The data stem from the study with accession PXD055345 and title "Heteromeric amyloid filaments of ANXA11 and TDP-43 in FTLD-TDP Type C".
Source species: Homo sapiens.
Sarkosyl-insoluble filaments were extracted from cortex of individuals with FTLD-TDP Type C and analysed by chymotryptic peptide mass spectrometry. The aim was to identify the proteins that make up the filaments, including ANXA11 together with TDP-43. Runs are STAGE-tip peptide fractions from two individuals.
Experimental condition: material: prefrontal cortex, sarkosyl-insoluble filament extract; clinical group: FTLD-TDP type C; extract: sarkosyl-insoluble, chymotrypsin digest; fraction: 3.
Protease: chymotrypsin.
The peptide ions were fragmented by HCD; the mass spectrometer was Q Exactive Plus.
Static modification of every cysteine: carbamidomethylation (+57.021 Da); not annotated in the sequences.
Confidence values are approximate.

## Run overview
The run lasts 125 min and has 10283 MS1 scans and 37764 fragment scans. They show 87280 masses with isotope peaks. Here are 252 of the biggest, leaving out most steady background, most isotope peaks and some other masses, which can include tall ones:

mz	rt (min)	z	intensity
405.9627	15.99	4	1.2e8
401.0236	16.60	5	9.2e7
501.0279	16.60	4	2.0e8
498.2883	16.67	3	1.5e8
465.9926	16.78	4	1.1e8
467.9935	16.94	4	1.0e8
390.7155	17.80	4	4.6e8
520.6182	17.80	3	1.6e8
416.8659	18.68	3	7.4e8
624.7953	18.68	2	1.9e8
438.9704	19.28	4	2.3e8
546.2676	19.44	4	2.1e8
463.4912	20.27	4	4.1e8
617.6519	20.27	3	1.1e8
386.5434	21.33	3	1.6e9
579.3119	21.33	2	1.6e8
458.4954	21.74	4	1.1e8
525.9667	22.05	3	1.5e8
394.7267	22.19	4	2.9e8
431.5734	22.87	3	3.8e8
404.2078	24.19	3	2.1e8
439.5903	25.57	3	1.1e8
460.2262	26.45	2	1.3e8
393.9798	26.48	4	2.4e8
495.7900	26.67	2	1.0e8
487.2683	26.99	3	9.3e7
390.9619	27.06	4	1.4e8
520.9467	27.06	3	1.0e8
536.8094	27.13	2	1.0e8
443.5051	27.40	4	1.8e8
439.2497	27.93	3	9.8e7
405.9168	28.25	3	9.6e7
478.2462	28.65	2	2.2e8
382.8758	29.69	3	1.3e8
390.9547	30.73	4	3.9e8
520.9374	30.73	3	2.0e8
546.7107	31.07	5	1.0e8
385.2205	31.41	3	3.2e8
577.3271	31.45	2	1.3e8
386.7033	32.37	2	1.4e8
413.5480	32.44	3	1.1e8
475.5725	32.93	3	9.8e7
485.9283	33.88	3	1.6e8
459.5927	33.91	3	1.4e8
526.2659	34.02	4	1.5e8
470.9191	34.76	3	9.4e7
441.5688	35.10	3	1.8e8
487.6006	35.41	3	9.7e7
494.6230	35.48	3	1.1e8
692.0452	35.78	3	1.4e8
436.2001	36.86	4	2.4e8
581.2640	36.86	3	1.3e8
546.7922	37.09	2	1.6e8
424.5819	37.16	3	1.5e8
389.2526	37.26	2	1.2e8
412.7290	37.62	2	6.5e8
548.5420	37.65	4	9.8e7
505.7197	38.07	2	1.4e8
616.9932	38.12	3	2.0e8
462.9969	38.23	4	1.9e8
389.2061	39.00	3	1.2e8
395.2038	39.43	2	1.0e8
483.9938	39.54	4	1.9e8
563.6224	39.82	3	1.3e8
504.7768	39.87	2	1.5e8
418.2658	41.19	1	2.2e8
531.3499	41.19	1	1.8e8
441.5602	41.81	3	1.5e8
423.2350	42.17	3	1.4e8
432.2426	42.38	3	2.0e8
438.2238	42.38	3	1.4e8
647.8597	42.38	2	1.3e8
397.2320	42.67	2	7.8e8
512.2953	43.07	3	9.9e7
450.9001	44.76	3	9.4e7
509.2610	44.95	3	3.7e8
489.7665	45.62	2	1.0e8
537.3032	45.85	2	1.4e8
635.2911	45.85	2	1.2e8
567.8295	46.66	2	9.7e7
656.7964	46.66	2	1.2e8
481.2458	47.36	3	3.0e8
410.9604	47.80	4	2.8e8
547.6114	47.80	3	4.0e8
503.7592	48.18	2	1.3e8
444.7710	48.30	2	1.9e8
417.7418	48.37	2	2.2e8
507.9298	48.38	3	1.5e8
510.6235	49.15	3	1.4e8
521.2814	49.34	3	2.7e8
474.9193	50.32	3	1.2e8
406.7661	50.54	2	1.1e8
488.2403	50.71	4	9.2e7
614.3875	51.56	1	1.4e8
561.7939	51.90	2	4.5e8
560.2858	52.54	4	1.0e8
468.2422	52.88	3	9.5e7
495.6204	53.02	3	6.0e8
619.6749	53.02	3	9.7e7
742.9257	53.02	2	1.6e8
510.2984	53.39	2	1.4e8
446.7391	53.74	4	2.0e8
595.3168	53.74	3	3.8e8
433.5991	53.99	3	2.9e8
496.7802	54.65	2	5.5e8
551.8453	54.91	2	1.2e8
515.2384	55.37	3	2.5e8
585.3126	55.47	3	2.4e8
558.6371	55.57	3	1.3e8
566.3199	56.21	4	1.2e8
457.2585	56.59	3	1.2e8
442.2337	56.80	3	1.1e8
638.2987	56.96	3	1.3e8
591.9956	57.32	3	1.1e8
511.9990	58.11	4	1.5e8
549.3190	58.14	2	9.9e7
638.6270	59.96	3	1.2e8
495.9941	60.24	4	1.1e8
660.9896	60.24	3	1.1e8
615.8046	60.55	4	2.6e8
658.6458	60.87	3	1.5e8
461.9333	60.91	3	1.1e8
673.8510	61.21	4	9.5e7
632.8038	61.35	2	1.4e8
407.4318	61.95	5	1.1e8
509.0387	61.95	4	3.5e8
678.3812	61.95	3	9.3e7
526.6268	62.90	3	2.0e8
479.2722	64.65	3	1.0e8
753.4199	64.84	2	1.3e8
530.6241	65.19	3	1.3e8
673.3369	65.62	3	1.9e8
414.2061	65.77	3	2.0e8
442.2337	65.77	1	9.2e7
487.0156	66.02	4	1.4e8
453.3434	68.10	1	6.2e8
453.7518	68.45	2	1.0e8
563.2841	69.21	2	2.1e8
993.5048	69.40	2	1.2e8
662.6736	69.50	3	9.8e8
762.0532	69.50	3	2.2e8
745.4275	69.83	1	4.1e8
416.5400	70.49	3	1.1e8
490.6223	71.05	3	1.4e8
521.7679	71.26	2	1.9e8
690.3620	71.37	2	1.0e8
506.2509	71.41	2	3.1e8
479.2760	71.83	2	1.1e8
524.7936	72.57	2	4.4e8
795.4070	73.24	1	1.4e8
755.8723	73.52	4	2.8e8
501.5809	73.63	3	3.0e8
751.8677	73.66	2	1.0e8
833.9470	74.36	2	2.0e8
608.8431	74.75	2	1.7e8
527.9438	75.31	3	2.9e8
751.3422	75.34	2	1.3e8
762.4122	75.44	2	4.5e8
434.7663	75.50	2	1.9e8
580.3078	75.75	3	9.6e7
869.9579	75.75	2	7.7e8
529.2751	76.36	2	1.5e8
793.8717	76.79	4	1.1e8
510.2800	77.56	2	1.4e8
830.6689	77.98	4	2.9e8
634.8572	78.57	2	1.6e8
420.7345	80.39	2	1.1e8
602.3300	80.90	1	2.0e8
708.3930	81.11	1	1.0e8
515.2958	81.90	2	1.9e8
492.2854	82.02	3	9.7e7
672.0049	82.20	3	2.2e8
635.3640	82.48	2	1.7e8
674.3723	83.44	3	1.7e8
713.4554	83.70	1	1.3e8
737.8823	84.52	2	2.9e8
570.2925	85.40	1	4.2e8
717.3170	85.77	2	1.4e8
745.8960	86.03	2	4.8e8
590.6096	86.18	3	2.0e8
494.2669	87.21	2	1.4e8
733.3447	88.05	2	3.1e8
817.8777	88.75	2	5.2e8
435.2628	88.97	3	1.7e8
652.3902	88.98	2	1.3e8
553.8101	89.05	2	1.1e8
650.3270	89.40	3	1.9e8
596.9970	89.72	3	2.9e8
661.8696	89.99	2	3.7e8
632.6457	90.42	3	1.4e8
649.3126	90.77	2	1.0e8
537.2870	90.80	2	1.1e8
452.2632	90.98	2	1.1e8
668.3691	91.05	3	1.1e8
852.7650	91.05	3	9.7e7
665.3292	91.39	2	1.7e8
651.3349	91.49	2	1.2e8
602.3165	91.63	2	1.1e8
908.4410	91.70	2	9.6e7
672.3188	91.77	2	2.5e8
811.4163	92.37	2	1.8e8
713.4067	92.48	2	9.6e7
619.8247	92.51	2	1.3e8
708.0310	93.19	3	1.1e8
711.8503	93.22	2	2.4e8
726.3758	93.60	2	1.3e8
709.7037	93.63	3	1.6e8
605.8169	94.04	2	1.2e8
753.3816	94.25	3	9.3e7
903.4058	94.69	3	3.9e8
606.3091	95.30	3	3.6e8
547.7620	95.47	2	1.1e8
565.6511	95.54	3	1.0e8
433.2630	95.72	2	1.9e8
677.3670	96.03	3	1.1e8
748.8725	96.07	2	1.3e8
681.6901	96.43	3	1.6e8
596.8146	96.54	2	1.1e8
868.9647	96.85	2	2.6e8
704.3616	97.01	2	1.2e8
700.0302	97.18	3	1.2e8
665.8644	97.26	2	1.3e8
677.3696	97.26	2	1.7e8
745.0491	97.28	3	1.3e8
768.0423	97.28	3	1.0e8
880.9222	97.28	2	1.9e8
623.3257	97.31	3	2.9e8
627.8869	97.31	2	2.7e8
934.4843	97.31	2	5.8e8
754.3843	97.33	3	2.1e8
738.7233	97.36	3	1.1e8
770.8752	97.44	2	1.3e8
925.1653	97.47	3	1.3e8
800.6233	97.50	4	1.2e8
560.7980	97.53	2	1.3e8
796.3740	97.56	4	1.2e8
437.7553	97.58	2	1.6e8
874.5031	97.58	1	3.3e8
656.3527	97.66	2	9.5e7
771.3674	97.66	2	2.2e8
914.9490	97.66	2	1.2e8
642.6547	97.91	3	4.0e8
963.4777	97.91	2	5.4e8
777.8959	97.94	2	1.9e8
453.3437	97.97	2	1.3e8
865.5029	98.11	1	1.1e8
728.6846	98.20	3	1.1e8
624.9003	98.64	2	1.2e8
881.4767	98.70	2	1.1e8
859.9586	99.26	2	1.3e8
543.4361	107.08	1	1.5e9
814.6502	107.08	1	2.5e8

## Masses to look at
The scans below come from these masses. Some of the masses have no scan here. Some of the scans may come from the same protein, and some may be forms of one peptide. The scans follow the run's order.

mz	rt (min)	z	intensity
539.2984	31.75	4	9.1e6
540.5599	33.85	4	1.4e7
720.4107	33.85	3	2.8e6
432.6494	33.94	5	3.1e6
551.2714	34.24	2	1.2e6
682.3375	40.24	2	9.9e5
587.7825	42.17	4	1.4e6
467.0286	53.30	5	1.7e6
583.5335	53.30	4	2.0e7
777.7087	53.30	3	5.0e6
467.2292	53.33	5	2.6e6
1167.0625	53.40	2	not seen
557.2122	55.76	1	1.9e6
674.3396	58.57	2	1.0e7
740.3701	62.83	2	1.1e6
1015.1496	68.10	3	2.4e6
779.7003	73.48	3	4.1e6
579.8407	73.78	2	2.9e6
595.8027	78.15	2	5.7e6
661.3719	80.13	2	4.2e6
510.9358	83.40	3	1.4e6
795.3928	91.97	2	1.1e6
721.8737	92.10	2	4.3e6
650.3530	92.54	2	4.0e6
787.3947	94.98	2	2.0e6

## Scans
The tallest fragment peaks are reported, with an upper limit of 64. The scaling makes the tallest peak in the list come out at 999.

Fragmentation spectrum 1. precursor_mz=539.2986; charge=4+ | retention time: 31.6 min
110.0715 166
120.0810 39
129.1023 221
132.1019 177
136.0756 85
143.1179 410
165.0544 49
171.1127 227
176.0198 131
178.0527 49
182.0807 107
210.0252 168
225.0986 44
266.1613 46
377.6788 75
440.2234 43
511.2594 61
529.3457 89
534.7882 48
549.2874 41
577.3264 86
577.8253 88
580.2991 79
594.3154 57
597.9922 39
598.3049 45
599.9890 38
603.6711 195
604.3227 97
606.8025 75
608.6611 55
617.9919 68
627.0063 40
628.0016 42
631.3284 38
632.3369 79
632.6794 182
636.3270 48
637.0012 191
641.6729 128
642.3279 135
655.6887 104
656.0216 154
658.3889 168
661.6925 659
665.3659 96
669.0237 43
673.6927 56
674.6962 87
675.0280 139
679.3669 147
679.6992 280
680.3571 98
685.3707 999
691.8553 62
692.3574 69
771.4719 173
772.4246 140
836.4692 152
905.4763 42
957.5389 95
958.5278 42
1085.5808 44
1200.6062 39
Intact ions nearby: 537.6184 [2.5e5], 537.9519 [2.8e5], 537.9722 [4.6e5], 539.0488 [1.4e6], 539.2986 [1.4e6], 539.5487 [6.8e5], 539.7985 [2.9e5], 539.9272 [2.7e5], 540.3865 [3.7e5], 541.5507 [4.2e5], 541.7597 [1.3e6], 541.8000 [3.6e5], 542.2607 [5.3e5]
Top hit: unidentified

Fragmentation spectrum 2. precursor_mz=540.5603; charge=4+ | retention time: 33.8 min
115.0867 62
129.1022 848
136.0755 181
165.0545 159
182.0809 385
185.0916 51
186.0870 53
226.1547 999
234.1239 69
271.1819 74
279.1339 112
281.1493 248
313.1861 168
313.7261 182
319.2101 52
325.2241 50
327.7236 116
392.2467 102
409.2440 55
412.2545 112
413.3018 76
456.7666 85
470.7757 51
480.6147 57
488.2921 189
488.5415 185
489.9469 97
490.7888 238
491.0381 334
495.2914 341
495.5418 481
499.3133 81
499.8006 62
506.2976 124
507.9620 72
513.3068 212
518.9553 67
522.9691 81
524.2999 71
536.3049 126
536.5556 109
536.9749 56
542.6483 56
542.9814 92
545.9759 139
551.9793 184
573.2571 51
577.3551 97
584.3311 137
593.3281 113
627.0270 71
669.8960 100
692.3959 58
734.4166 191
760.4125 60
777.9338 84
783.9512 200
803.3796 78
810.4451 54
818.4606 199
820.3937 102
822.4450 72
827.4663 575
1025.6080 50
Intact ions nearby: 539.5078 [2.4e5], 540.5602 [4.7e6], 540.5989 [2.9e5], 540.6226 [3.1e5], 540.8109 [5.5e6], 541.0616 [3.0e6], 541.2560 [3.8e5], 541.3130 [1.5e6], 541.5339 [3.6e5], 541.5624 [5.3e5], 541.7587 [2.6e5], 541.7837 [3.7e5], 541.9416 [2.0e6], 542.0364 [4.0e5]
Top hit: RKKQIEELKGQEVSPKVY - 0.99
Source protein: Ubiquitin carboxyl-terminal hydrolase isozyme L1 (UCHL1, P09936)
Assigned peaks: 136.0755 is Y immonium, 182.0809 is y1, 271.1819 is b4++, 281.1493 is y2, 313.1861 is SPK internal, 319.2101 is b5-NH3++, 325.2241 is PKV internal, 327.7236 is b5++, 392.2467 is b6++, 409.2440 is y3, 412.2545 is VSPK internal, 413.3018 is b3, 456.7666 is b7++, 489.9469 is b12+++, 506.2976 is y4, 513.3068 is b8++, 522.9691 is b13+++, 536.3049 is p-NH3++++, 536.5556 is p-NH3++++ isotope, 551.9793 is b14+++, 577.3551 is b9++, 584.3311 is b15+++, 593.3281 is y5, 627.0270 is b16+++, 669.8960 is b11++, 692.3959 is y6, 734.4166 is b12++, 783.9512 is b13++, 818.4606 is b14-H2O++, 827.4663 is b14++, 1025.6080 is b8

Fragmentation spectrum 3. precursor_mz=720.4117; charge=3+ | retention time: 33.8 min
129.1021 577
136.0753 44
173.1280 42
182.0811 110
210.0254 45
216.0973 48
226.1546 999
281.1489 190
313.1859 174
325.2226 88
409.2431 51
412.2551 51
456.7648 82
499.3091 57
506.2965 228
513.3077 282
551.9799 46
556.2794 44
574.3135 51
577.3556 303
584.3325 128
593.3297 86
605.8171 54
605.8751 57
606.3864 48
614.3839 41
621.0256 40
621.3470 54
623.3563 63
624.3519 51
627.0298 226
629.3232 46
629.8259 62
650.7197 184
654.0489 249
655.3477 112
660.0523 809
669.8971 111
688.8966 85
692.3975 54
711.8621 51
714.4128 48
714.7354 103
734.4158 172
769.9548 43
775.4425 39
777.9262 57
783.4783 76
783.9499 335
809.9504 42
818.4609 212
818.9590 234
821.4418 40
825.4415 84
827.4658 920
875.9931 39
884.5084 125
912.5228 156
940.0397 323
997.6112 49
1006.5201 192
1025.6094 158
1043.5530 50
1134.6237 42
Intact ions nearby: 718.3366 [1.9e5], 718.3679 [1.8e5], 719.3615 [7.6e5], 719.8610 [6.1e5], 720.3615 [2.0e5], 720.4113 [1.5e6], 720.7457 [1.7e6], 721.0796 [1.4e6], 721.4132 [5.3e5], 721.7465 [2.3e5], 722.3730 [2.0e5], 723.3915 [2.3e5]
Same neutral mass as scan 2, at another charge and at about the same time. Recurring here: that scan's b13++, b14++, y1, y2, y3, y4, y5 and y6.
Top hit: RKKQIEELKGQEVSPKVY - 0.99
Source protein: Ubiquitin carboxyl-terminal hydrolase isozyme L1 (UCHL1, P09936)
Assigned peaks: 136.0753 is Y immonium, 182.0811 is y1, 226.1546 is PK internal, 281.1489 is y2, 313.1859 is SPK internal, 325.2226 is PKV internal, 409.2431 is y3, 412.2551 is VSPK internal, 456.7648 is b7++, 506.2965 is y4, 513.3077 is b8++, 577.3556 is b9++, 593.3297 is y5, 624.3519 is y11++, 669.8971 is b11++, 692.3975 is y6, 714.4128 is p-H2O+++, 714.7354 is p-NH3+++, 734.4158 is b12++, 775.4425 is b13-NH3++, 783.4783 is b6, 783.9499 is b13++, 818.4609 is b14-H2O++, 818.9590 is b14-NH3++, 821.4418 is y7, 827.4658 is b14++, 875.9931 is b15++, 912.5228 is b7, 940.0397 is b16++, 997.6112 is a8, 1006.5201 is y9, 1025.6094 is b8, 1134.6237 is y10

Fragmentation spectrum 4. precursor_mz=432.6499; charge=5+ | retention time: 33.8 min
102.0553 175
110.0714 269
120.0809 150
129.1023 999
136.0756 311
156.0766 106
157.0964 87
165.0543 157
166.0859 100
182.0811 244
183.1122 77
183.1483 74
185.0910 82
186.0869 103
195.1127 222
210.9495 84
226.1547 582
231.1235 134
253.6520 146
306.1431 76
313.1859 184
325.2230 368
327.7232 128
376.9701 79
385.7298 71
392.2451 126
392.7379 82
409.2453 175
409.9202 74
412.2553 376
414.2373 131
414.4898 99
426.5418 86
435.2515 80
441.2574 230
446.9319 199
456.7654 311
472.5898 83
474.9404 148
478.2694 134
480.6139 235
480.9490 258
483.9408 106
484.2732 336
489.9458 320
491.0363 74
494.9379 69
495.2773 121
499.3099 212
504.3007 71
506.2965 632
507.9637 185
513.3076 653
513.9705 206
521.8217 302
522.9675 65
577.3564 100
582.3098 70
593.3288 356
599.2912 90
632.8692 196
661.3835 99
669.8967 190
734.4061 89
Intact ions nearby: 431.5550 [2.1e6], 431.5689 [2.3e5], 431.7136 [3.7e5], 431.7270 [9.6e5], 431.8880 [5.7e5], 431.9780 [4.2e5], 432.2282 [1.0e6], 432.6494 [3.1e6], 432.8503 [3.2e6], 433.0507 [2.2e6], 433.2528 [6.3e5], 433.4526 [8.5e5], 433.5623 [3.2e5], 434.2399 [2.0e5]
The same neutral mass as scan 3, at another charge and at about the same time. Recurring here: that scan's b7++, b8++, b9++, b11++, y1, y3, y4 and y5.
Top hit: RKKQIEELKGQEVSPKVY - 0.99
Source protein: Ubiquitin carboxyl-terminal hydrolase isozyme L1 (UCHL1, P09936)
Assigned peaks: 102.0553 is E immonium, 136.0756 is Y immonium, 182.0811 is y1, 253.6520 is y4++, 313.1859 is SPK internal, 325.2230 is PKV internal, 327.7232 is b5++, 392.2451 is b6++, 409.2453 is y3, 412.2553 is VSPK internal, 446.9319 is b11+++, 456.7654 is b7++, 489.9458 is b12+++, 504.3007 is b8-H2O++, 506.2965 is y4, 513.3076 is b8++, 522.9675 is b13+++, 577.3564 is b9++, 593.3288 is y5, 661.3835 is b11-NH3++, 669.8967 is b11++

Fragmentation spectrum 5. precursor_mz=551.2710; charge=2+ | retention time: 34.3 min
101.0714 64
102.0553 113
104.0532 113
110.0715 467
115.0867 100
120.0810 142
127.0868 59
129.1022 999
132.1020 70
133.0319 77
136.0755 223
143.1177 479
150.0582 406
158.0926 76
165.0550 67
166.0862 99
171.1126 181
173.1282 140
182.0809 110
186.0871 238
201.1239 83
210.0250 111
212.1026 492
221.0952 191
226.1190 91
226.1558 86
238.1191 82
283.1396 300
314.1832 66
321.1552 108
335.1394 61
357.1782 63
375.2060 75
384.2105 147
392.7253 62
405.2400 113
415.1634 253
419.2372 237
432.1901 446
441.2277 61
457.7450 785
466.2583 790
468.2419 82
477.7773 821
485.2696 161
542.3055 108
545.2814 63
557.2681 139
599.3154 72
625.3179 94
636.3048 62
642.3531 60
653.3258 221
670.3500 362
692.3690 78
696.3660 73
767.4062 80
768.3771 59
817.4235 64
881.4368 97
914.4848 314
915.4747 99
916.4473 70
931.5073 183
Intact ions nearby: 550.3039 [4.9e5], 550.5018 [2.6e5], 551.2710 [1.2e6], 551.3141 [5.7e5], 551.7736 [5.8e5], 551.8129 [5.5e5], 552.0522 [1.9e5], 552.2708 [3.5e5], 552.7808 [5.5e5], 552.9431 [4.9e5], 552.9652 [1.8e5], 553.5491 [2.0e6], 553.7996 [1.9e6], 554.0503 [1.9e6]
Top hit: ANKQDLPNAM - 0.99
Source protein: ADP-ribosylation factor 1 (ARF1, P84077) (or a close relative)
Assigned peaks: 101.0714 is Q immonium, 104.0532 is M immonium, 150.0582 is y1, 158.0926 is a2, 186.0871 is b2, 221.0952 is y2, 283.1396 is PNA internal, 314.1832 is b3, 335.1394 is y3, 357.1782 is QDL internal, 375.2060 is b7-H2O++, 384.2105 is b7++, 415.1634 is y4-NH3, 432.1901 is y4, 441.2277 is b8++, 485.2696 is KQDL internal, 545.2814 is y5, 557.2681 is b5, 642.3531 is a6, 653.3258 is b6-NH3, 670.3500 is b6, 767.4062 is b7, 881.4368 is b8, 916.4473 is y8

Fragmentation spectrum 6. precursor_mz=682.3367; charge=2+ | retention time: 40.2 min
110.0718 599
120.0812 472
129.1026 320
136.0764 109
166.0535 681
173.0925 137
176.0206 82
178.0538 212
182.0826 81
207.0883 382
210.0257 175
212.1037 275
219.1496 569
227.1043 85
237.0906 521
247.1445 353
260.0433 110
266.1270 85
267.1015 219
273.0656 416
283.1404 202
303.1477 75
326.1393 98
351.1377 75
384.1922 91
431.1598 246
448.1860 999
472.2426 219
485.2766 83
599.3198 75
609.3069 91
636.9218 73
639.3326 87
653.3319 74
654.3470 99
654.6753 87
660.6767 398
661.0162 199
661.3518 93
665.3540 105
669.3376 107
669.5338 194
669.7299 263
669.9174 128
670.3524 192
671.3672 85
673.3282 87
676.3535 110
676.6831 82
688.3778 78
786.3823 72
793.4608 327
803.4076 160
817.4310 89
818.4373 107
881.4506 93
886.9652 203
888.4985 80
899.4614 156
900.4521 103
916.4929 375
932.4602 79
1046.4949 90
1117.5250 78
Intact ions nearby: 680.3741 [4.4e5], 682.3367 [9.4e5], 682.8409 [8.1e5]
Top hit: VFANKQDLPNAM[Oxidation] - 0.99
Source protein: ADP-ribosylation factor 1 (ARF1, P84077) (or a close relative)
Assigned peaks: 120.0812 is F immonium, 166.0535 is y1, 173.0925 is y2-CH4SO, 212.1037 is PN internal, 219.1496 is a2, 237.0906 is y2, 247.1445 is b2, 283.1404 is PNA internal, 351.1377 is y3, 431.1598 is y4-NH3, 448.1860 is y4, 673.3282 is p-H2O++, 688.3778 is b6, 786.3823 is b7-NH3, 803.4076 is b7, 888.4985 is a8, 899.4614 is b8-NH3, 916.4929 is b8, 932.4602 is y8, 1046.4949 is y9, 1117.5250 is y10

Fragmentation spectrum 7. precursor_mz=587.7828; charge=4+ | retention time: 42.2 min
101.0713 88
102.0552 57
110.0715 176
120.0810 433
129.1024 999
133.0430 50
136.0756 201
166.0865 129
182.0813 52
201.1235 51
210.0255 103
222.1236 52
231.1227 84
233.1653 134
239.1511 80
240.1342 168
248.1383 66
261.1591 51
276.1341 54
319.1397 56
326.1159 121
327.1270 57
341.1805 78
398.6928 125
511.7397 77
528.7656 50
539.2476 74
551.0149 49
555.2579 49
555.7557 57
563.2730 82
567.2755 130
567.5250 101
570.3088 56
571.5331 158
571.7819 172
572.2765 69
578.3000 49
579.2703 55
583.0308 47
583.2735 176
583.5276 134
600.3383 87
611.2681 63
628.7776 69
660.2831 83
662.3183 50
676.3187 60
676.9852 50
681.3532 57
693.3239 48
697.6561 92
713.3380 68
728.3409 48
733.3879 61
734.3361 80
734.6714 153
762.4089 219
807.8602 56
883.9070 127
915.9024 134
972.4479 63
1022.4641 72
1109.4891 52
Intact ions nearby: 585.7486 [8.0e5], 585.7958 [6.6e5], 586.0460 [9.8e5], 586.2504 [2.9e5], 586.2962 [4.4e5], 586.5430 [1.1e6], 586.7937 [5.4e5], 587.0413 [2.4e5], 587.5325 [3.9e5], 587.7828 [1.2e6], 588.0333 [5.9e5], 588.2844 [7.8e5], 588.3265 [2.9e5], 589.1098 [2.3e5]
Top hit: KQFLSETEKM[Oxidation]SPEDRAKCF at M+1 - 0.99
Source protein: Ubiquitin carboxyl-terminal hydrolase isozyme L1 (UCHL1, P09936)
Assigned peaks: 101.0713 is Q immonium, 102.0552 is E immonium, 120.0810 is b2-H2O++, 133.0430 is C(cam) immonium, 166.0865 is y1, 239.1511 is b2-H2O, 240.1342 is b2-NH3, 326.1159 is y2, 341.1805 is y5++, 398.6928 is y6++, 511.7397 is y8++, 555.2579 is y9++, 555.7557 is y9++ isotope, 571.5331 is p-CH4SO++++, 571.7819 is p-CH4SO++++ isotope, 583.0308 is p-H2O++++, 583.2735 is p-NH3++++, 583.5276 is p-NH3++++ isotope, 628.7776 is y10++, 681.3532 is y5, 697.6561 is y17+++, 733.3879 is b6, 807.8602 is y13++, 883.9070 is y15-CH4SO++, 915.9024 is y15++, 972.4479 is y16++, 1022.4641 is y8, 1109.4891 is y9

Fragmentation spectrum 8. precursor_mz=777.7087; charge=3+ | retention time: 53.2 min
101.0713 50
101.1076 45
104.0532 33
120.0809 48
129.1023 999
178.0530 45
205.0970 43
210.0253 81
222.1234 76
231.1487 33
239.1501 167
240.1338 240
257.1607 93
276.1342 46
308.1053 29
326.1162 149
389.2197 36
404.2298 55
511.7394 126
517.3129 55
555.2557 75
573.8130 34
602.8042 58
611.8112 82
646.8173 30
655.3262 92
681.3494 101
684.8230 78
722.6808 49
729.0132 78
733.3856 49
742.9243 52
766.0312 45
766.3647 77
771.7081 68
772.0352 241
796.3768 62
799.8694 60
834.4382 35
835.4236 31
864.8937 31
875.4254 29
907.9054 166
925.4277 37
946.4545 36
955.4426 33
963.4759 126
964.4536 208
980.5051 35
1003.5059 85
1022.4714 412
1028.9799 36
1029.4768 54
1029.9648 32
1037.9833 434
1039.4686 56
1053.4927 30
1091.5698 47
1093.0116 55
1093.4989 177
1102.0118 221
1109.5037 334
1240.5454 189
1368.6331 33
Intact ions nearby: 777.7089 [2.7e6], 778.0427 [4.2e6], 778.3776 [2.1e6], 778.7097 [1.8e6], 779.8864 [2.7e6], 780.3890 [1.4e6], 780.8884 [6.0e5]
Top hit: KQFLSETEKMSPEDRAKCF - 0.99
Source protein: Ubiquitin carboxyl-terminal hydrolase isozyme L1 (UCHL1, P09936)
Assigned peaks: 101.0713 is Q immonium, 101.1076 is a1, 104.0532 is M immonium, 120.0809 is b2-H2O++, 239.1501 is b2-H2O, 240.1338 is b2-NH3, 257.1607 is b2, 276.1342 is QF internal, 308.1053 is y2-H2O, 326.1162 is y2, 389.2197 is QFL internal, 404.2298 is b3, 511.7394 is y8++, 517.3129 is b4, 555.2557 is y9++, 602.8042 is b10-H2O++, 611.8112 is b10++, 646.8173 is b11-NH3++, 655.3262 is b11++, 681.3494 is y5, 684.8230 is y11++, 733.3856 is b6, 771.7081 is p-H2O+++, 772.0352 is p-NH3+++, 796.3768 is y6, 799.8694 is y13++, 834.4382 is b7, 907.9054 is y15++, 925.4277 is y7, 946.4545 is b8-NH3, 955.4426 is y16-H2O++, 963.4759 is b8, 964.4536 is y16++, 1003.5059 is b17++, 1022.4714 is y8, 1028.9799 is y17-H2O++, 1029.4768 is y17-NH3++, 1037.9833 is y17++, 1091.5698 is b9, 1093.0116 is y18-H2O++, 1093.4989 is y18-NH3++, 1102.0118 is y18++, 1109.5037 is y9, 1240.5454 is y10, 1368.6331 is y11

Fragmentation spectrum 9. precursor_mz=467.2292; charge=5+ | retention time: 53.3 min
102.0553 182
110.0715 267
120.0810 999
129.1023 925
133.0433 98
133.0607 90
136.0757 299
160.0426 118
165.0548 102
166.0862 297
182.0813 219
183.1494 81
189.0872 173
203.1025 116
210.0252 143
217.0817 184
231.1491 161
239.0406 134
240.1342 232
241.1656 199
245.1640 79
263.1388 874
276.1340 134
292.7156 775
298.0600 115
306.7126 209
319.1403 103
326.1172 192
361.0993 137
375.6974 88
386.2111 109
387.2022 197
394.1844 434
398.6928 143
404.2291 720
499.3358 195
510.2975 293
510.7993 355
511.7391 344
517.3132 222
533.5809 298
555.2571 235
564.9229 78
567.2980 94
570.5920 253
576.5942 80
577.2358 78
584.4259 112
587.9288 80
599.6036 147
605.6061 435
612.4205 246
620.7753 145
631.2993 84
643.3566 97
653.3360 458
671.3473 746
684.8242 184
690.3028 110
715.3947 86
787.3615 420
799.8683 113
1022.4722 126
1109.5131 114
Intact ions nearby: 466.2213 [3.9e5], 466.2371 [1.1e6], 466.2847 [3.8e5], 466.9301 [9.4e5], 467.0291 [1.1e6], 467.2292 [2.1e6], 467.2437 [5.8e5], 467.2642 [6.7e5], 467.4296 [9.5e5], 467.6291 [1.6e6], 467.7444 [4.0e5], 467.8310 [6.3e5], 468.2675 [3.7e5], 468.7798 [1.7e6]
Top hit: KQFLSETEKMSPEDRAKCF at M+1 - 0.99
Source protein: Ubiquitin carboxyl-terminal hydrolase isozyme L1 (UCHL1, P09936)
Assigned peaks: 102.0553 is E immonium, 120.0810 is b2-H2O++, 133.0433 is C(cam) immonium, 166.0862 is y1, 240.1342 is b2-NH3, 326.1172 is y2, 387.2022 is b3-NH3, 398.6928 is y6++, 404.2291 is b3, 511.7391 is y8++, 517.3132 is b4, 533.5809 is y13+++, 555.2571 is y9++, 576.5942 is y14+++, 605.6061 is y15+++, 620.7753 is y10++, 684.8242 is y11++, 799.8683 is y13++, 1022.4722 is y8, 1109.5131 is y9

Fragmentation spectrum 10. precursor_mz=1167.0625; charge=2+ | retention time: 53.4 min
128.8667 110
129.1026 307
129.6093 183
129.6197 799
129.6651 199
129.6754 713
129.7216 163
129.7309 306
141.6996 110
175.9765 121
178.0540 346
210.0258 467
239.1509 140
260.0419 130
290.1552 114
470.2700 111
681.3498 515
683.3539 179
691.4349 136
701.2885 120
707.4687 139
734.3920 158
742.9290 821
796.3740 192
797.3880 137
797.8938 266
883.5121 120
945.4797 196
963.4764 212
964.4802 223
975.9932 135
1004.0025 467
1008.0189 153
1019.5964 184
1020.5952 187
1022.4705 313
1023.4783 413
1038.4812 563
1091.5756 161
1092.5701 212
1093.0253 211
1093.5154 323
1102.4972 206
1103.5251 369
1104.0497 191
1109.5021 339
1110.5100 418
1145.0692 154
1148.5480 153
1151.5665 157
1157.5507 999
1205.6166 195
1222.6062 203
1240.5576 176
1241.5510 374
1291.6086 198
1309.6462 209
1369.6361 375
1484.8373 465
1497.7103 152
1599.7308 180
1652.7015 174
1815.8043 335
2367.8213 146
Top hit: KQFLSETEKMSPEDRAKCF at M+2 - 0.90
Source protein: Ubiquitin carboxyl-terminal hydrolase isozyme L1 (UCHL1, P09936)
Assigned peaks: 239.1509 is b2-H2O, 681.3498 is y5, 796.3740 is y6, 945.4797 is b8-H2O, 963.4764 is b8, 964.4802 is b8 isotope, 1022.4705 is y8, 1023.4783 is y8 isotope, 1091.5756 is b9, 1092.5701 is b9 isotope, 1109.5021 is y9, 1110.5100 is y9 isotope, 1157.5507 is p-NH3++, 1222.6062 is b10, 1240.5576 is y10, 1241.5510 is y10 isotope, 1309.6462 is b11

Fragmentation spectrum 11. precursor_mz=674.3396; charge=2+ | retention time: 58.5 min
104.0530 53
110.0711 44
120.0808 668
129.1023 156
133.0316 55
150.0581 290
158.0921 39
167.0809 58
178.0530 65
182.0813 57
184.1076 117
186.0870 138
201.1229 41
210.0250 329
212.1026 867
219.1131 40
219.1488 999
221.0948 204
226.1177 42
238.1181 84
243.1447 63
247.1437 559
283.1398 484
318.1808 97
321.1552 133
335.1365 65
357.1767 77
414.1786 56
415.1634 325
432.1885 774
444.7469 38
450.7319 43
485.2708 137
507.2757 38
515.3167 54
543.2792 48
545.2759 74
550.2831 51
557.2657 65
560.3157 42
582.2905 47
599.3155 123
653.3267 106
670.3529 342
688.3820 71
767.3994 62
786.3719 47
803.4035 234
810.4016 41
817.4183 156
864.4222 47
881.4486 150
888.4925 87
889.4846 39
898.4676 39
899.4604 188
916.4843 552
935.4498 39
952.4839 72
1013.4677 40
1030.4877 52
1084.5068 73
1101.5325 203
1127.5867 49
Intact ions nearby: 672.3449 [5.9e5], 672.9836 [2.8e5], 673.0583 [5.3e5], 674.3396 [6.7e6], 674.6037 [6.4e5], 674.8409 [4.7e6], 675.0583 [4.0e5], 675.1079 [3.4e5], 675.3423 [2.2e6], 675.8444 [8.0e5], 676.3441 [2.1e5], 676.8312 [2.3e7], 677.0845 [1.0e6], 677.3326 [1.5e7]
Relative to scan 6, the neutral mass is about 15.99 Da lighter. The peaks in common include that scan's b2, b6, b7 and b8. Moved by the same mass: that scan's y1 to 150.0581, y2 to 221.0948, y3 to 335.1365, y4 to 432.1885, y9 to 1030.4877.
Top hit: VFANKQDLPNAM - 0.99
Source protein: ADP-ribosylation factor 1 (ARF1, P84077) (or a close relative)
Assigned peaks: 104.0530 is M immonium, 120.0808 is F immonium, 150.0581 is y1, 158.0921 is AN-CO internal, 184.1076 is PN-CO internal, 186.0870 is AN internal, 212.1026 is PN internal, 219.1131 is FA internal, 219.1488 is a2, 221.0948 is y2, 243.1447 is NK internal, 247.1437 is b2, 283.1398 is PNA internal, 318.1808 is b3, 335.1365 is y3, 357.1767 is QDL internal, 414.1786 is y4-H2O, 415.1634 is y4-NH3, 432.1885 is y4, 485.2708 is KQDL internal, 507.2757 is b9++, 545.2759 is y5, 560.3157 is b5, 688.3820 is b6, 786.3719 is b7-NH3, 803.4035 is b7, 888.4925 is a8, 898.4676 is b8-H2O, 899.4604 is b8-NH3, 916.4843 is b8, 1013.4677 is y9-NH3, 1030.4877 is y9, 1084.5068 is y10-NH3, 1101.5325 is y10, 1127.5867 is b10

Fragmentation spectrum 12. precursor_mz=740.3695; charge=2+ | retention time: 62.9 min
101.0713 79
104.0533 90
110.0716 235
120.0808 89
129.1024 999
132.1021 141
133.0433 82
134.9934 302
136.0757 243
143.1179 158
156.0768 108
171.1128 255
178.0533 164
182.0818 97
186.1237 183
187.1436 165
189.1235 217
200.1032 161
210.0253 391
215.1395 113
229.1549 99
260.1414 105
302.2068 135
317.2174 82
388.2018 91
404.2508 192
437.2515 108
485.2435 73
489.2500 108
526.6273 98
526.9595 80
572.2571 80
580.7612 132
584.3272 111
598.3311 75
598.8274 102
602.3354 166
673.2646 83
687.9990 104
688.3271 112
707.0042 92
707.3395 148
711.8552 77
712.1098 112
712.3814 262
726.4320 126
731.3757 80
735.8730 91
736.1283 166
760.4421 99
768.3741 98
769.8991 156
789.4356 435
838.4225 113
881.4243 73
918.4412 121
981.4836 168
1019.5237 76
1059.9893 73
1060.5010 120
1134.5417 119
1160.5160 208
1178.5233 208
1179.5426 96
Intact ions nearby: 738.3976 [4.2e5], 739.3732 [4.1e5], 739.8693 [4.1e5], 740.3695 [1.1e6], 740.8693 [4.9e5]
Top hit: MKQTIGNSCGTIGL - 0.99
Source protein: Ubiquitin carboxyl-terminal hydrolase isozyme L1 (UCHL1, P09936)
Assigned peaks: 101.0713 is Q immonium, 104.0533 is M immonium, 132.1021 is y1, 133.0433 is C(cam) immonium, 171.1128 is y2-H2O, 189.1235 is y2, 260.1414 is b2, 302.2068 is y3, 388.2018 is b3, 489.2500 is b4, 580.7612 is b11-H2O++, 584.3272 is b5-H2O, 602.3354 is b5, 707.3395 is y7, 1160.5160 is b11-H2O, 1178.5233 is b11

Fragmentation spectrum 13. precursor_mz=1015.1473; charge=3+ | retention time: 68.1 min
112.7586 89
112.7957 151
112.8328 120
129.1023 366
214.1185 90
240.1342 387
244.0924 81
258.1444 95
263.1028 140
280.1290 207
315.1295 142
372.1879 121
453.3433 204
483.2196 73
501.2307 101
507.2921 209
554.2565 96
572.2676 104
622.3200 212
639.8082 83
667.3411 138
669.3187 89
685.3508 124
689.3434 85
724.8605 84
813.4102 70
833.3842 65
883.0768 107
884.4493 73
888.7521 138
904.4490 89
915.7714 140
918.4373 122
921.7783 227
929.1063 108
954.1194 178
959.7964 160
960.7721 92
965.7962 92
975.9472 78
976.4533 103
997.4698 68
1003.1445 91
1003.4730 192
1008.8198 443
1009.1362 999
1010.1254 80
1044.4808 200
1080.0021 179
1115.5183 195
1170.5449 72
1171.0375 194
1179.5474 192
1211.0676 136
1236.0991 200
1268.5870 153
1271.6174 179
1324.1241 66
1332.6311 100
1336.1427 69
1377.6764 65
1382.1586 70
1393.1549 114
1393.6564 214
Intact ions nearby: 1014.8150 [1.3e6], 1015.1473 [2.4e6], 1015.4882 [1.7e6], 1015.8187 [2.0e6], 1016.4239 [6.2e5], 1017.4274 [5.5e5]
Top hit: EKNEAIQAAHDAVAQEGQCRVDDKVNF at M+1 - 0.99
Source protein: Ubiquitin carboxyl-terminal hydrolase isozyme L1 (UCHL1, P09936)
Assigned peaks: 214.1185 is VN internal, 240.1342 is b2-H2O, 244.0924 is NE internal, 258.1444 is b2, 263.1028 is y2-NH3, 280.1290 is y2, 315.1295 is NEA internal, 372.1879 is b3, 483.2196 is b4-H2O, 501.2307 is b4, 507.2921 is y4, 554.2565 is b5-H2O, 572.2676 is b5, 622.3200 is y5, 639.8082 is b12++, 667.3411 is b6-H2O, 669.3187 is y11++, 685.3508 is b6, 689.3434 is b13++, 724.8605 is b14++, 813.4102 is b7, 833.3842 is y14++, 884.4493 is b8, 918.4373 is y16++, 929.1063 is y25+++, 975.9472 is y17++, 976.4533 is y17++ isotope, 1008.8198 is p-H2O+++, 1009.1362 is p-NH3+++, 1044.4808 is y18++, 1080.0021 is y19++, 1115.5183 is y20++, 1170.5449 is y21-H2O++, 1171.0375 is y21-NH3++, 1179.5474 is y21++, 1211.0676 is b22++, 1236.0991 is y22++, 1268.5870 is b23++, 1271.6174 is y23++, 1324.1241 is b24-NH3++, 1332.6311 is b24++, 1336.1427 is y24++, 1377.6764 is b13, 1382.1586 is b25++, 1393.1549 is y25++, 1393.6564 is y25++ isotope

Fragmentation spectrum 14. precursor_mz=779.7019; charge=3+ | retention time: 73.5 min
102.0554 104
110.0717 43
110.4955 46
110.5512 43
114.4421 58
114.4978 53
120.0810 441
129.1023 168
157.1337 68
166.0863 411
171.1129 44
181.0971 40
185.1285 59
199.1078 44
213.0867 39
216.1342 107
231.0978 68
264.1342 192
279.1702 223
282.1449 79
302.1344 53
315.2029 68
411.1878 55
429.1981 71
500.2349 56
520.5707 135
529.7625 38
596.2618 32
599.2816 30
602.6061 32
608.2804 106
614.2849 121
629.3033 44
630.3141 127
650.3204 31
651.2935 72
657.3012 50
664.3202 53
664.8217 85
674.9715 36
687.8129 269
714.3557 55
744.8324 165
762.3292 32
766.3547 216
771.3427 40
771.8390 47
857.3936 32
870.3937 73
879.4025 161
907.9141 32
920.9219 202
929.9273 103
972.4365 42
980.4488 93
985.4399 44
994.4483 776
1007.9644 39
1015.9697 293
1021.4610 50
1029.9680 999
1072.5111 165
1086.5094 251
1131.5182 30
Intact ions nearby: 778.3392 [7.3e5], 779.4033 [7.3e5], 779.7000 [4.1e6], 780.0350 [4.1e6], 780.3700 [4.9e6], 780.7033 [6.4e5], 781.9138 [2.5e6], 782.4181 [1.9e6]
Top hit: ARRMDGGSGGLGSGDNAPTTEALF - 0.90
Assigned peaks: 102.0554 is E immonium, 120.0810 is F immonium, 157.1337 is AL-CO internal, 166.0863 is y1, 171.1129 is GL internal, 181.0971 is PT-H2O internal, 185.1285 is AL internal, 199.1078 is PT internal, 213.0867 is TE-H2O internal, 231.0978 is TE internal, 279.1702 is y2, 302.1344 is TEA internal, 429.1981 is PTTE internal, 500.2349 is PTTEA internal, 529.7625 is b11++, 630.3141 is b5, 687.8129 is b15++, 744.8324 is b16++, 771.3427 is b17-H2O++, 771.8390 is b17-NH3++, 870.3937 is b9-H2O, 879.4025 is b19++, 920.9219 is b20-H2O++, 929.9273 is b20++, 985.4399 is b21-H2O++, 994.4483 is b21++, 1021.4610 is b22-NH3++, 1029.9680 is b22++, 1086.5094 is b23++

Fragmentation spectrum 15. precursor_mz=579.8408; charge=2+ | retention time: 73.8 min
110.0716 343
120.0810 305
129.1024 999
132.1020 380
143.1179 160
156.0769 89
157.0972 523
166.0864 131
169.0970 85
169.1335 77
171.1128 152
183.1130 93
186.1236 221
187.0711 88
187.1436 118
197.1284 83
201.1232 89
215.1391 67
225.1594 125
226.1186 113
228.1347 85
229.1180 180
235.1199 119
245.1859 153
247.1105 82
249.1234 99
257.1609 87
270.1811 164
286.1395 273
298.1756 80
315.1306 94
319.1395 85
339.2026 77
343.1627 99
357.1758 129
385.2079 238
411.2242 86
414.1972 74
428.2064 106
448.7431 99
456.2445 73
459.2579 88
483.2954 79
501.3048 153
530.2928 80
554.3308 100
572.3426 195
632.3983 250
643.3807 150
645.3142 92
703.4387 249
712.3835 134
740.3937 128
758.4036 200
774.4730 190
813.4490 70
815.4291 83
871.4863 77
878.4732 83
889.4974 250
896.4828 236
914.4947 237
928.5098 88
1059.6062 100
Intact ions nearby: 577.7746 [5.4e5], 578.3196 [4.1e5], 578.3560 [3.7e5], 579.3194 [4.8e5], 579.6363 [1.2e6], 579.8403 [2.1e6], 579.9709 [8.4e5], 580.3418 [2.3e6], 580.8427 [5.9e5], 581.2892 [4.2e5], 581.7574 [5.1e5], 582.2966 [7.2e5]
Top hit: VGLDAAGKTTIL - 0.99
Source protein: ADP-ribosylation factor 1 (ARF1, P84077) (or a close relative)
Assigned peaks: 129.1024 is a2, 132.1020 is y1, 143.1179 is GL-CO internal, 157.0972 is b2, 171.1128 is GL internal, 186.1236 is GK internal, 187.0711 is DA internal, 187.1436 is TI-CO internal, 197.1284 is TI-H2O internal, 201.1232 is LD-CO internal, 215.1391 is TI internal, 229.1180 is LD internal, 245.1859 is y2, 257.1609 is AGK internal, 270.1811 is b3, 286.1395 is GLD internal, 315.1306 is DAAG internal, 357.1758 is GLDA internal, 385.2079 is b4, 448.7431 is b10-H2O++, 456.2445 is b5, 632.3983 is y6, 703.4387 is y7, 774.4730 is y8, 813.4490 is b9, 871.4863 is y9-H2O, 889.4974 is y9, 896.4828 is b10-H2O, 914.4947 is b10, 1059.6062 is y11

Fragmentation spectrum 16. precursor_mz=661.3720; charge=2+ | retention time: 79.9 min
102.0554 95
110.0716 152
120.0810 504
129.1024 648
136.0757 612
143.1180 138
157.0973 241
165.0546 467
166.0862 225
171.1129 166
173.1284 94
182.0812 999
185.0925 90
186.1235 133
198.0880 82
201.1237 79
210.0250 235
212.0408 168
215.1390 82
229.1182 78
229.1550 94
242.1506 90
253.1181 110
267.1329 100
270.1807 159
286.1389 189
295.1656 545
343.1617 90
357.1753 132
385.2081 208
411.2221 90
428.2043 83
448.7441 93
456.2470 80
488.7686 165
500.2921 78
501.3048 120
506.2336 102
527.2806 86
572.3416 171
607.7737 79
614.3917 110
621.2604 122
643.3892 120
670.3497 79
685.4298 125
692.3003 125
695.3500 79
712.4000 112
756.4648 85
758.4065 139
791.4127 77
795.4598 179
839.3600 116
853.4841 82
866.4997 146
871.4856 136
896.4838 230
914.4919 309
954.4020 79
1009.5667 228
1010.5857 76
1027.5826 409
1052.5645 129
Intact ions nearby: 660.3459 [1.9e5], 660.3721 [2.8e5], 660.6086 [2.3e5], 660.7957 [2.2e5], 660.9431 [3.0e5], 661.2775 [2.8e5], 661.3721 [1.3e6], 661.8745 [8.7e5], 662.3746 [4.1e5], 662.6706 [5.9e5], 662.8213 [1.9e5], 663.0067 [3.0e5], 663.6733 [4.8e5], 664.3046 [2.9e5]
Against scan 15, the neutral mass is about 163.06 Da heavier. Shared peaks include scan 15's b2, b3, b4, b5 and b10. Shifted by that mass: that scan's y1 to 295.1656 (y2 here), y6 to 795.4598 (y7 here), y7 to 866.4997 (y8 here), y9 to 1052.5645 (y10 here).
Top hit: VGLDAAGKTTILY - 0.99
Source protein: ADP-ribosylation factor 1 (ARF1, P84077) (or a close relative)
Assigned peaks: 129.1024 is a2, 136.0757 is Y immonium, 143.1180 is GL-CO internal, 157.0973 is b2, 171.1129 is GL internal, 182.0812 is y1, 186.1235 is GK internal, 201.1237 is LD-CO internal, 215.1390 is TI internal, 229.1182 is LD internal, 270.1807 is b3, 286.1389 is GLD internal, 295.1656 is y2, 357.1753 is GLDA internal, 385.2081 is b4, 448.7441 is b10-H2O++, 456.2470 is b5, 527.2806 is b6, 712.4000 is b8, 795.4598 is y7, 866.4997 is y8, 896.4838 is b10-H2O, 914.4919 is b10, 1009.5667 is b11-H2O, 1027.5826 is b11, 1052.5645 is y10

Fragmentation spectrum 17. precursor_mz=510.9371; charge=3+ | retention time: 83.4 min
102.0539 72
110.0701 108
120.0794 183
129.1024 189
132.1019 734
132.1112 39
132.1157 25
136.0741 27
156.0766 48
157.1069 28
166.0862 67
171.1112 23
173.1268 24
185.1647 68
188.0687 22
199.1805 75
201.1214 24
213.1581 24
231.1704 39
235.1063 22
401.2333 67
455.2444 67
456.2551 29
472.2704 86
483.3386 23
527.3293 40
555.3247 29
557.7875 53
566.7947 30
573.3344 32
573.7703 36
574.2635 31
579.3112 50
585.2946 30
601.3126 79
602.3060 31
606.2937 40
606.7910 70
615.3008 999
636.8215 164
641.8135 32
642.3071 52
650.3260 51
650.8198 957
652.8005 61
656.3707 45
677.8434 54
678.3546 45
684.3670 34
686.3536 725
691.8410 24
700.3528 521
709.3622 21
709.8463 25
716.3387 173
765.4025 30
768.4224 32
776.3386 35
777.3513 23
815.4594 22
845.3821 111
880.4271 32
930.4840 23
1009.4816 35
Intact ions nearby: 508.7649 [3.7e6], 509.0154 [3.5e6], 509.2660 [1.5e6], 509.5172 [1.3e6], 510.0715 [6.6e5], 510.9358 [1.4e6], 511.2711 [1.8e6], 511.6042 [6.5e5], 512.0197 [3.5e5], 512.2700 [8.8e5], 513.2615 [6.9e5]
Top hit: RMLAEDELRDAVL - 0.99
Source protein: ADP-ribosylation factor 1 (ARF1, P84077) (or a close relative)
Assigned peaks: 102.0539 is E immonium, 132.1019 is y1, 171.1112 is AV internal, 201.1214 is b3++, 213.1581 is y2-H2O, 231.1704 is y2, 401.2333 is b3, 455.2444 is b4-NH3, 456.2551 is LRDA internal, 472.2704 is b4, 555.3247 is y5-H2O, 557.7875 is b9++, 573.3344 is y5, 601.3126 is b5, 606.2937 is b10-H2O++, 606.7910 is b10-NH3++, 615.3008 is b10++, 641.8135 is b11-H2O++, 642.3071 is b11-NH3++, 650.8198 is b11++, 691.8410 is b12-NH3++, 700.3528 is b12++, 716.3387 is b6, 815.4594 is y7, 845.3821 is b7, 930.4840 is y8

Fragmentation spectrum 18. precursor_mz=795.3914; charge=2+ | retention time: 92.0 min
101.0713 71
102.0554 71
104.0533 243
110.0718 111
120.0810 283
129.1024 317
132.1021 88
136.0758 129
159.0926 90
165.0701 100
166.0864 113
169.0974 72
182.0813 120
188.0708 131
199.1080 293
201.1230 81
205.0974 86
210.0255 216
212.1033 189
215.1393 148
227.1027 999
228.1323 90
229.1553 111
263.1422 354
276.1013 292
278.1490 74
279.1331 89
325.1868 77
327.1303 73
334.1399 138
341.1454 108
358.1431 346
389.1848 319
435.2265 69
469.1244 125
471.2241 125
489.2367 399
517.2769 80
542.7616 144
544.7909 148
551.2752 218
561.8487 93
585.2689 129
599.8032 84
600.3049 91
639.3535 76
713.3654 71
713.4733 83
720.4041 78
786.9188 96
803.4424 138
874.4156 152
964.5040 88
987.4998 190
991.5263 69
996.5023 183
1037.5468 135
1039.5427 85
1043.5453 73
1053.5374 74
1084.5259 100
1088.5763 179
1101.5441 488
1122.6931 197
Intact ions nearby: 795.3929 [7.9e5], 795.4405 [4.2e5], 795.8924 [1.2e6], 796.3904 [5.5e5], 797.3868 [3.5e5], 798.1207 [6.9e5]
Top hit: M[Oxidation]QLKPMEINPEML - 0.99
Source protein: Ubiquitin carboxyl-terminal hydrolase isozyme L1 (UCHL1, P09936)
Assigned peaks: 101.0713 is Q immonium, 102.0554 is E immonium, 104.0533 is M immonium, 132.1021 is y1, 212.1033 is b2-CH4SO, 263.1422 is y2, 276.1013 is b2, 325.1868 is b3-CH4SO, 341.1454 is NPE internal, 358.1431 is PME internal, 389.1848 is b3, 471.2241 is y4-H2O, 489.2367 is y4, 517.2769 is b4, 542.7616 is b9-NH3++, 551.2752 is b9++, 585.2689 is y5-H2O, 599.8032 is b10++, 600.3049 is b10++ isotope, 713.3654 is y12-NH3++, 874.4156 is b7, 987.4998 is b8, 1037.5468 is b9-CH4SO, 1084.5259 is b9-NH3, 1101.5441 is b9

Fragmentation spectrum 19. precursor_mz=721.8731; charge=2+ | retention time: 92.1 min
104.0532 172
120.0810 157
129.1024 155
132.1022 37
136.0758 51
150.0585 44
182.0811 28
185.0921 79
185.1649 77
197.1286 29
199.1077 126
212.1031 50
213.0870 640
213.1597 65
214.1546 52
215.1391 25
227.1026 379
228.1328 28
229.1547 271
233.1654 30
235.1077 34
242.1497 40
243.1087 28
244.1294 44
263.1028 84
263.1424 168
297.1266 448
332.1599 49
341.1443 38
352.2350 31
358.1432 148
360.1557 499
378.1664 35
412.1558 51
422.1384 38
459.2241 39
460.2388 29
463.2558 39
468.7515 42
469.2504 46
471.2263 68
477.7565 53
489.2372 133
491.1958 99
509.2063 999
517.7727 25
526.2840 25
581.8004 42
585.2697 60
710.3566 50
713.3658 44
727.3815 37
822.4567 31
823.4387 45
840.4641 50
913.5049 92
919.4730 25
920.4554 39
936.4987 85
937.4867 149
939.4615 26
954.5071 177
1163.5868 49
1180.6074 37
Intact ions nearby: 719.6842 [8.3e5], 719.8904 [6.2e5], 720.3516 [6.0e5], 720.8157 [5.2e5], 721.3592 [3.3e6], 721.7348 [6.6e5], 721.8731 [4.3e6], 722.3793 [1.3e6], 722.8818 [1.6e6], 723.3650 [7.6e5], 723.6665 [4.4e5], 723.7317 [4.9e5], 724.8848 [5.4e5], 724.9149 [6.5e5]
Against scan 18, this peptide measures about 147.04 Da lighter. Recurring here: that scan's y1, y2 and y4. Shifted by that mass, divided by the ion's charge: scan 18's b3 to 242.1497 (b2 here), b7 to 727.3815 (b6 here), b8 to 840.4641 (b7 here), b9 to 954.5071 (b8 here), b9++ to 477.7565 (b8++ here).
Top hit: QLKPMEINPEML - 0.99
Source protein: Ubiquitin carboxyl-terminal hydrolase isozyme L1 (UCHL1, P09936)
Assigned peaks: 104.0532 is M immonium, 132.1022 is y1, 214.1546 is a2, 242.1497 is b2, 263.1424 is y2, 341.1443 is NPE internal, 352.2350 is b3-H2O, 358.1432 is PME internal, 468.7515 is b8-H2O++, 469.2504 is b8-H2O++ isotope, 471.2263 is y4-H2O, 477.7565 is b8++, 489.2372 is y4, 517.7727 is b9-NH3++, 526.2840 is b9++, 581.8004 is b10-H2O++, 585.2697 is y5-H2O, 710.3566 is b6-NH3, 713.3658 is p-NH3++, 727.3815 is b6, 822.4567 is b7-H2O, 823.4387 is b7-NH3, 840.4641 is b7, 936.4987 is b8-H2O, 937.4867 is b8-NH3, 954.5071 is b8, 1163.5868 is b10-NH3, 1180.6074 is b10

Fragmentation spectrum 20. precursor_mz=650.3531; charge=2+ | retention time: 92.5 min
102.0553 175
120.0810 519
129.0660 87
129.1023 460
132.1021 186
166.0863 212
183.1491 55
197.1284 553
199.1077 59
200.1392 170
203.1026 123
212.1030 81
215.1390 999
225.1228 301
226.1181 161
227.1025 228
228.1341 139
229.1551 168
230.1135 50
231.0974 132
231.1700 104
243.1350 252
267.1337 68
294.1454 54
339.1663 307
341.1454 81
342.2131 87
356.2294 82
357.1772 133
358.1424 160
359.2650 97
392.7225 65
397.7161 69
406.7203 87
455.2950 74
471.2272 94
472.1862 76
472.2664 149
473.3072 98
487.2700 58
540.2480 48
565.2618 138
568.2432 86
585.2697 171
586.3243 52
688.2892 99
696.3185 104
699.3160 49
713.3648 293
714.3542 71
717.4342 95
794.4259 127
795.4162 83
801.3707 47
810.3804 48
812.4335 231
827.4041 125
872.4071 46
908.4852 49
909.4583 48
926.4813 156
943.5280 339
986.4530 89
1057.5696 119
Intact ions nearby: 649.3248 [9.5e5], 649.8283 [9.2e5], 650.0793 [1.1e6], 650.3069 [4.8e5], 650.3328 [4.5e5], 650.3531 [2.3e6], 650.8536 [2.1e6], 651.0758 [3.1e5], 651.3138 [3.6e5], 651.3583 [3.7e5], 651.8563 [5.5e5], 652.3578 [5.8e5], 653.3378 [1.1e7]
Top hit: EINPEMLNKVL - 0.99
Source protein: Ubiquitin carboxyl-terminal hydrolase isozyme L1 (UCHL1, P09936)
Assigned peaks: 102.0553 is a1, 132.1021 is y1, 215.1390 is a2, 225.1228 is b2-H2O, 231.1700 is y2, 243.1350 is b2, 339.1663 is b3-H2O, 341.1454 is NPE internal, 342.2131 is NKV internal, 356.2294 is LNK internal, 357.1772 is b3, 358.1424 is PEM internal, 359.2650 is y3, 455.2950 is y4-H2O, 471.2272 is PEML internal, 472.1862 is NPEM internal, 472.2664 is y8++, 473.3072 is y4, 487.2700 is MLNK internal, 565.2618 is b5-H2O, 585.2697 is PEMLN internal, 713.3648 is PEMLNK internal, 717.4342 is y6, 810.3804 is b7-NH3, 827.4041 is b7, 943.5280 is y8, 1057.5696 is y9

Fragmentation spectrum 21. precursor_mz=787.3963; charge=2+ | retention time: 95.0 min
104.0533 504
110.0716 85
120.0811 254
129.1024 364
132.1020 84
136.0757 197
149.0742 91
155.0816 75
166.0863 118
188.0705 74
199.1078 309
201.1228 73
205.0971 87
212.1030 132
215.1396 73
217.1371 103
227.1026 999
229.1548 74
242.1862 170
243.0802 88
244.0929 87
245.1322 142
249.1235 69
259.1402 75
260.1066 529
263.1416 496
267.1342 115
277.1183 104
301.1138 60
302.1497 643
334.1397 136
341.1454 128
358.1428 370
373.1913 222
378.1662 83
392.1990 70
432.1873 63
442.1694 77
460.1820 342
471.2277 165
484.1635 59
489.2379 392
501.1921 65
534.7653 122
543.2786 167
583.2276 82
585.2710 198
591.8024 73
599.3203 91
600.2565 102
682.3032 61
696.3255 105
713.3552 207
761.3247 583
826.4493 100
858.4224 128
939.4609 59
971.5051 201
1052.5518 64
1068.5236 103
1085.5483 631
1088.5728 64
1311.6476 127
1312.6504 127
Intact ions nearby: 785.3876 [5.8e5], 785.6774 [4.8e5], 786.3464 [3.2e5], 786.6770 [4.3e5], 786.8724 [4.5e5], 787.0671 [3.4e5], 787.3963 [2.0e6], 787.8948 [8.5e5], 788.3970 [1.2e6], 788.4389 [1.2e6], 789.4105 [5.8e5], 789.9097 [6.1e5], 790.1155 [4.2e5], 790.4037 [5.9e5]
Relative to scan 18, this peptide measures about 15.99 Da lighter. The peaks in common include that scan's y1, y2 and y4. Shifted by that mass: scan 18's b2 to 260.1066, b3 to 373.1913, b7 to 858.4224, b8 to 971.5051, b9 to 1085.5483.
Top hit: MQLKPMEINPEML - 0.99
Source protein: Ubiquitin carboxyl-terminal hydrolase isozyme L1 (UCHL1, P09936)
Assigned peaks: 104.0533 is M immonium, 132.1020 is y1, 243.0802 is b2-NH3, 245.1322 is y2-H2O, 260.1066 is b2, 263.1416 is y2, 341.1454 is NPE internal, 358.1428 is PME internal, 373.1913 is b3, 471.2277 is y4-H2O, 489.2379 is y4, 534.7653 is b9-NH3++, 543.2786 is b9++, 585.2710 is y5-H2O, 591.8024 is b10++, 713.3552 is y12-NH3++, 858.4224 is b7, 971.5051 is b8, 1068.5236 is b9-NH3, 1085.5483 is b9, 1311.6476 is b11, 1312.6504 is b11 isotope

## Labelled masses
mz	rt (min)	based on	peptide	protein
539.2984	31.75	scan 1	unknown	-
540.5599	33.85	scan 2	RKKQIEELKGQEVSPKVY	UCHL1
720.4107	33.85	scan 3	RKKQIEELKGQEVSPKVY	UCHL1
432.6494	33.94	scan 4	RKKQIEELKGQEVSPKVY	UCHL1
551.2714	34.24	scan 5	ANKQDLPNAM	ARF1 (or a close relative)
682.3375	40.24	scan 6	VFANKQDLPNAM[Oxidation]	ARF1 (or a close relative)
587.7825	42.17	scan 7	KQFLSETEKM[Oxidation]SPEDRAKCF at M+1	UCHL1
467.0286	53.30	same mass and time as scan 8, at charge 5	KQFLSETEKMSPEDRAKCF	UCHL1
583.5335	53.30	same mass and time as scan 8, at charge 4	KQFLSETEKMSPEDRAKCF	UCHL1
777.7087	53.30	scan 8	KQFLSETEKMSPEDRAKCF	UCHL1
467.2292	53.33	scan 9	KQFLSETEKMSPEDRAKCF at M+1	UCHL1
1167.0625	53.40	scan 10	KQFLSETEKMSPEDRAKCF at M+2	UCHL1
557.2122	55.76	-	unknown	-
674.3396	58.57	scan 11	VFANKQDLPNAM	ARF1 (or a close relative)
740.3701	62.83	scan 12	MKQTIGNSCGTIGL	UCHL1
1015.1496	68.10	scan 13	EKNEAIQAAHDAVAQEGQCRVDDKVNF at M+1	UCHL1
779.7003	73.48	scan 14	ARRMDGGSGGLGSGDNAPTTEALF	-
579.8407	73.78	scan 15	VGLDAAGKTTIL	ARF1 (or a close relative)
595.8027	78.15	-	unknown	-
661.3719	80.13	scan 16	VGLDAAGKTTILY	ARF1 (or a close relative)
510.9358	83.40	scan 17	RMLAEDELRDAVL	ARF1 (or a close relative)
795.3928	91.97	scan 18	M[Oxidation]QLKPMEINPEML	UCHL1
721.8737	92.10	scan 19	QLKPMEINPEML	UCHL1
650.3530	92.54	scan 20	EINPEMLNKVL	UCHL1
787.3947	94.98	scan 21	MQLKPMEINPEML	UCHL1

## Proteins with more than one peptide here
- Scans 2, 3, 4, 7, 8, 9, 10, 12, 13, 18, 19, 20 and 21: 7 peptides of Ubiquitin carboxyl-terminal hydrolase isozyme L1 (UCHL1, P09936). These scans cover residues 1-17, 63-80, 82-95 and 115-160 of its 223 residues.
- Scans 5, 6, 11, 15, 16 and 17: 5 peptides of ADP-ribosylation factor 1 (ARF1, P84077). These scans cover residues 23-35, 109-121 and 123-134 of its 181 residues. Each could also come from a close relative.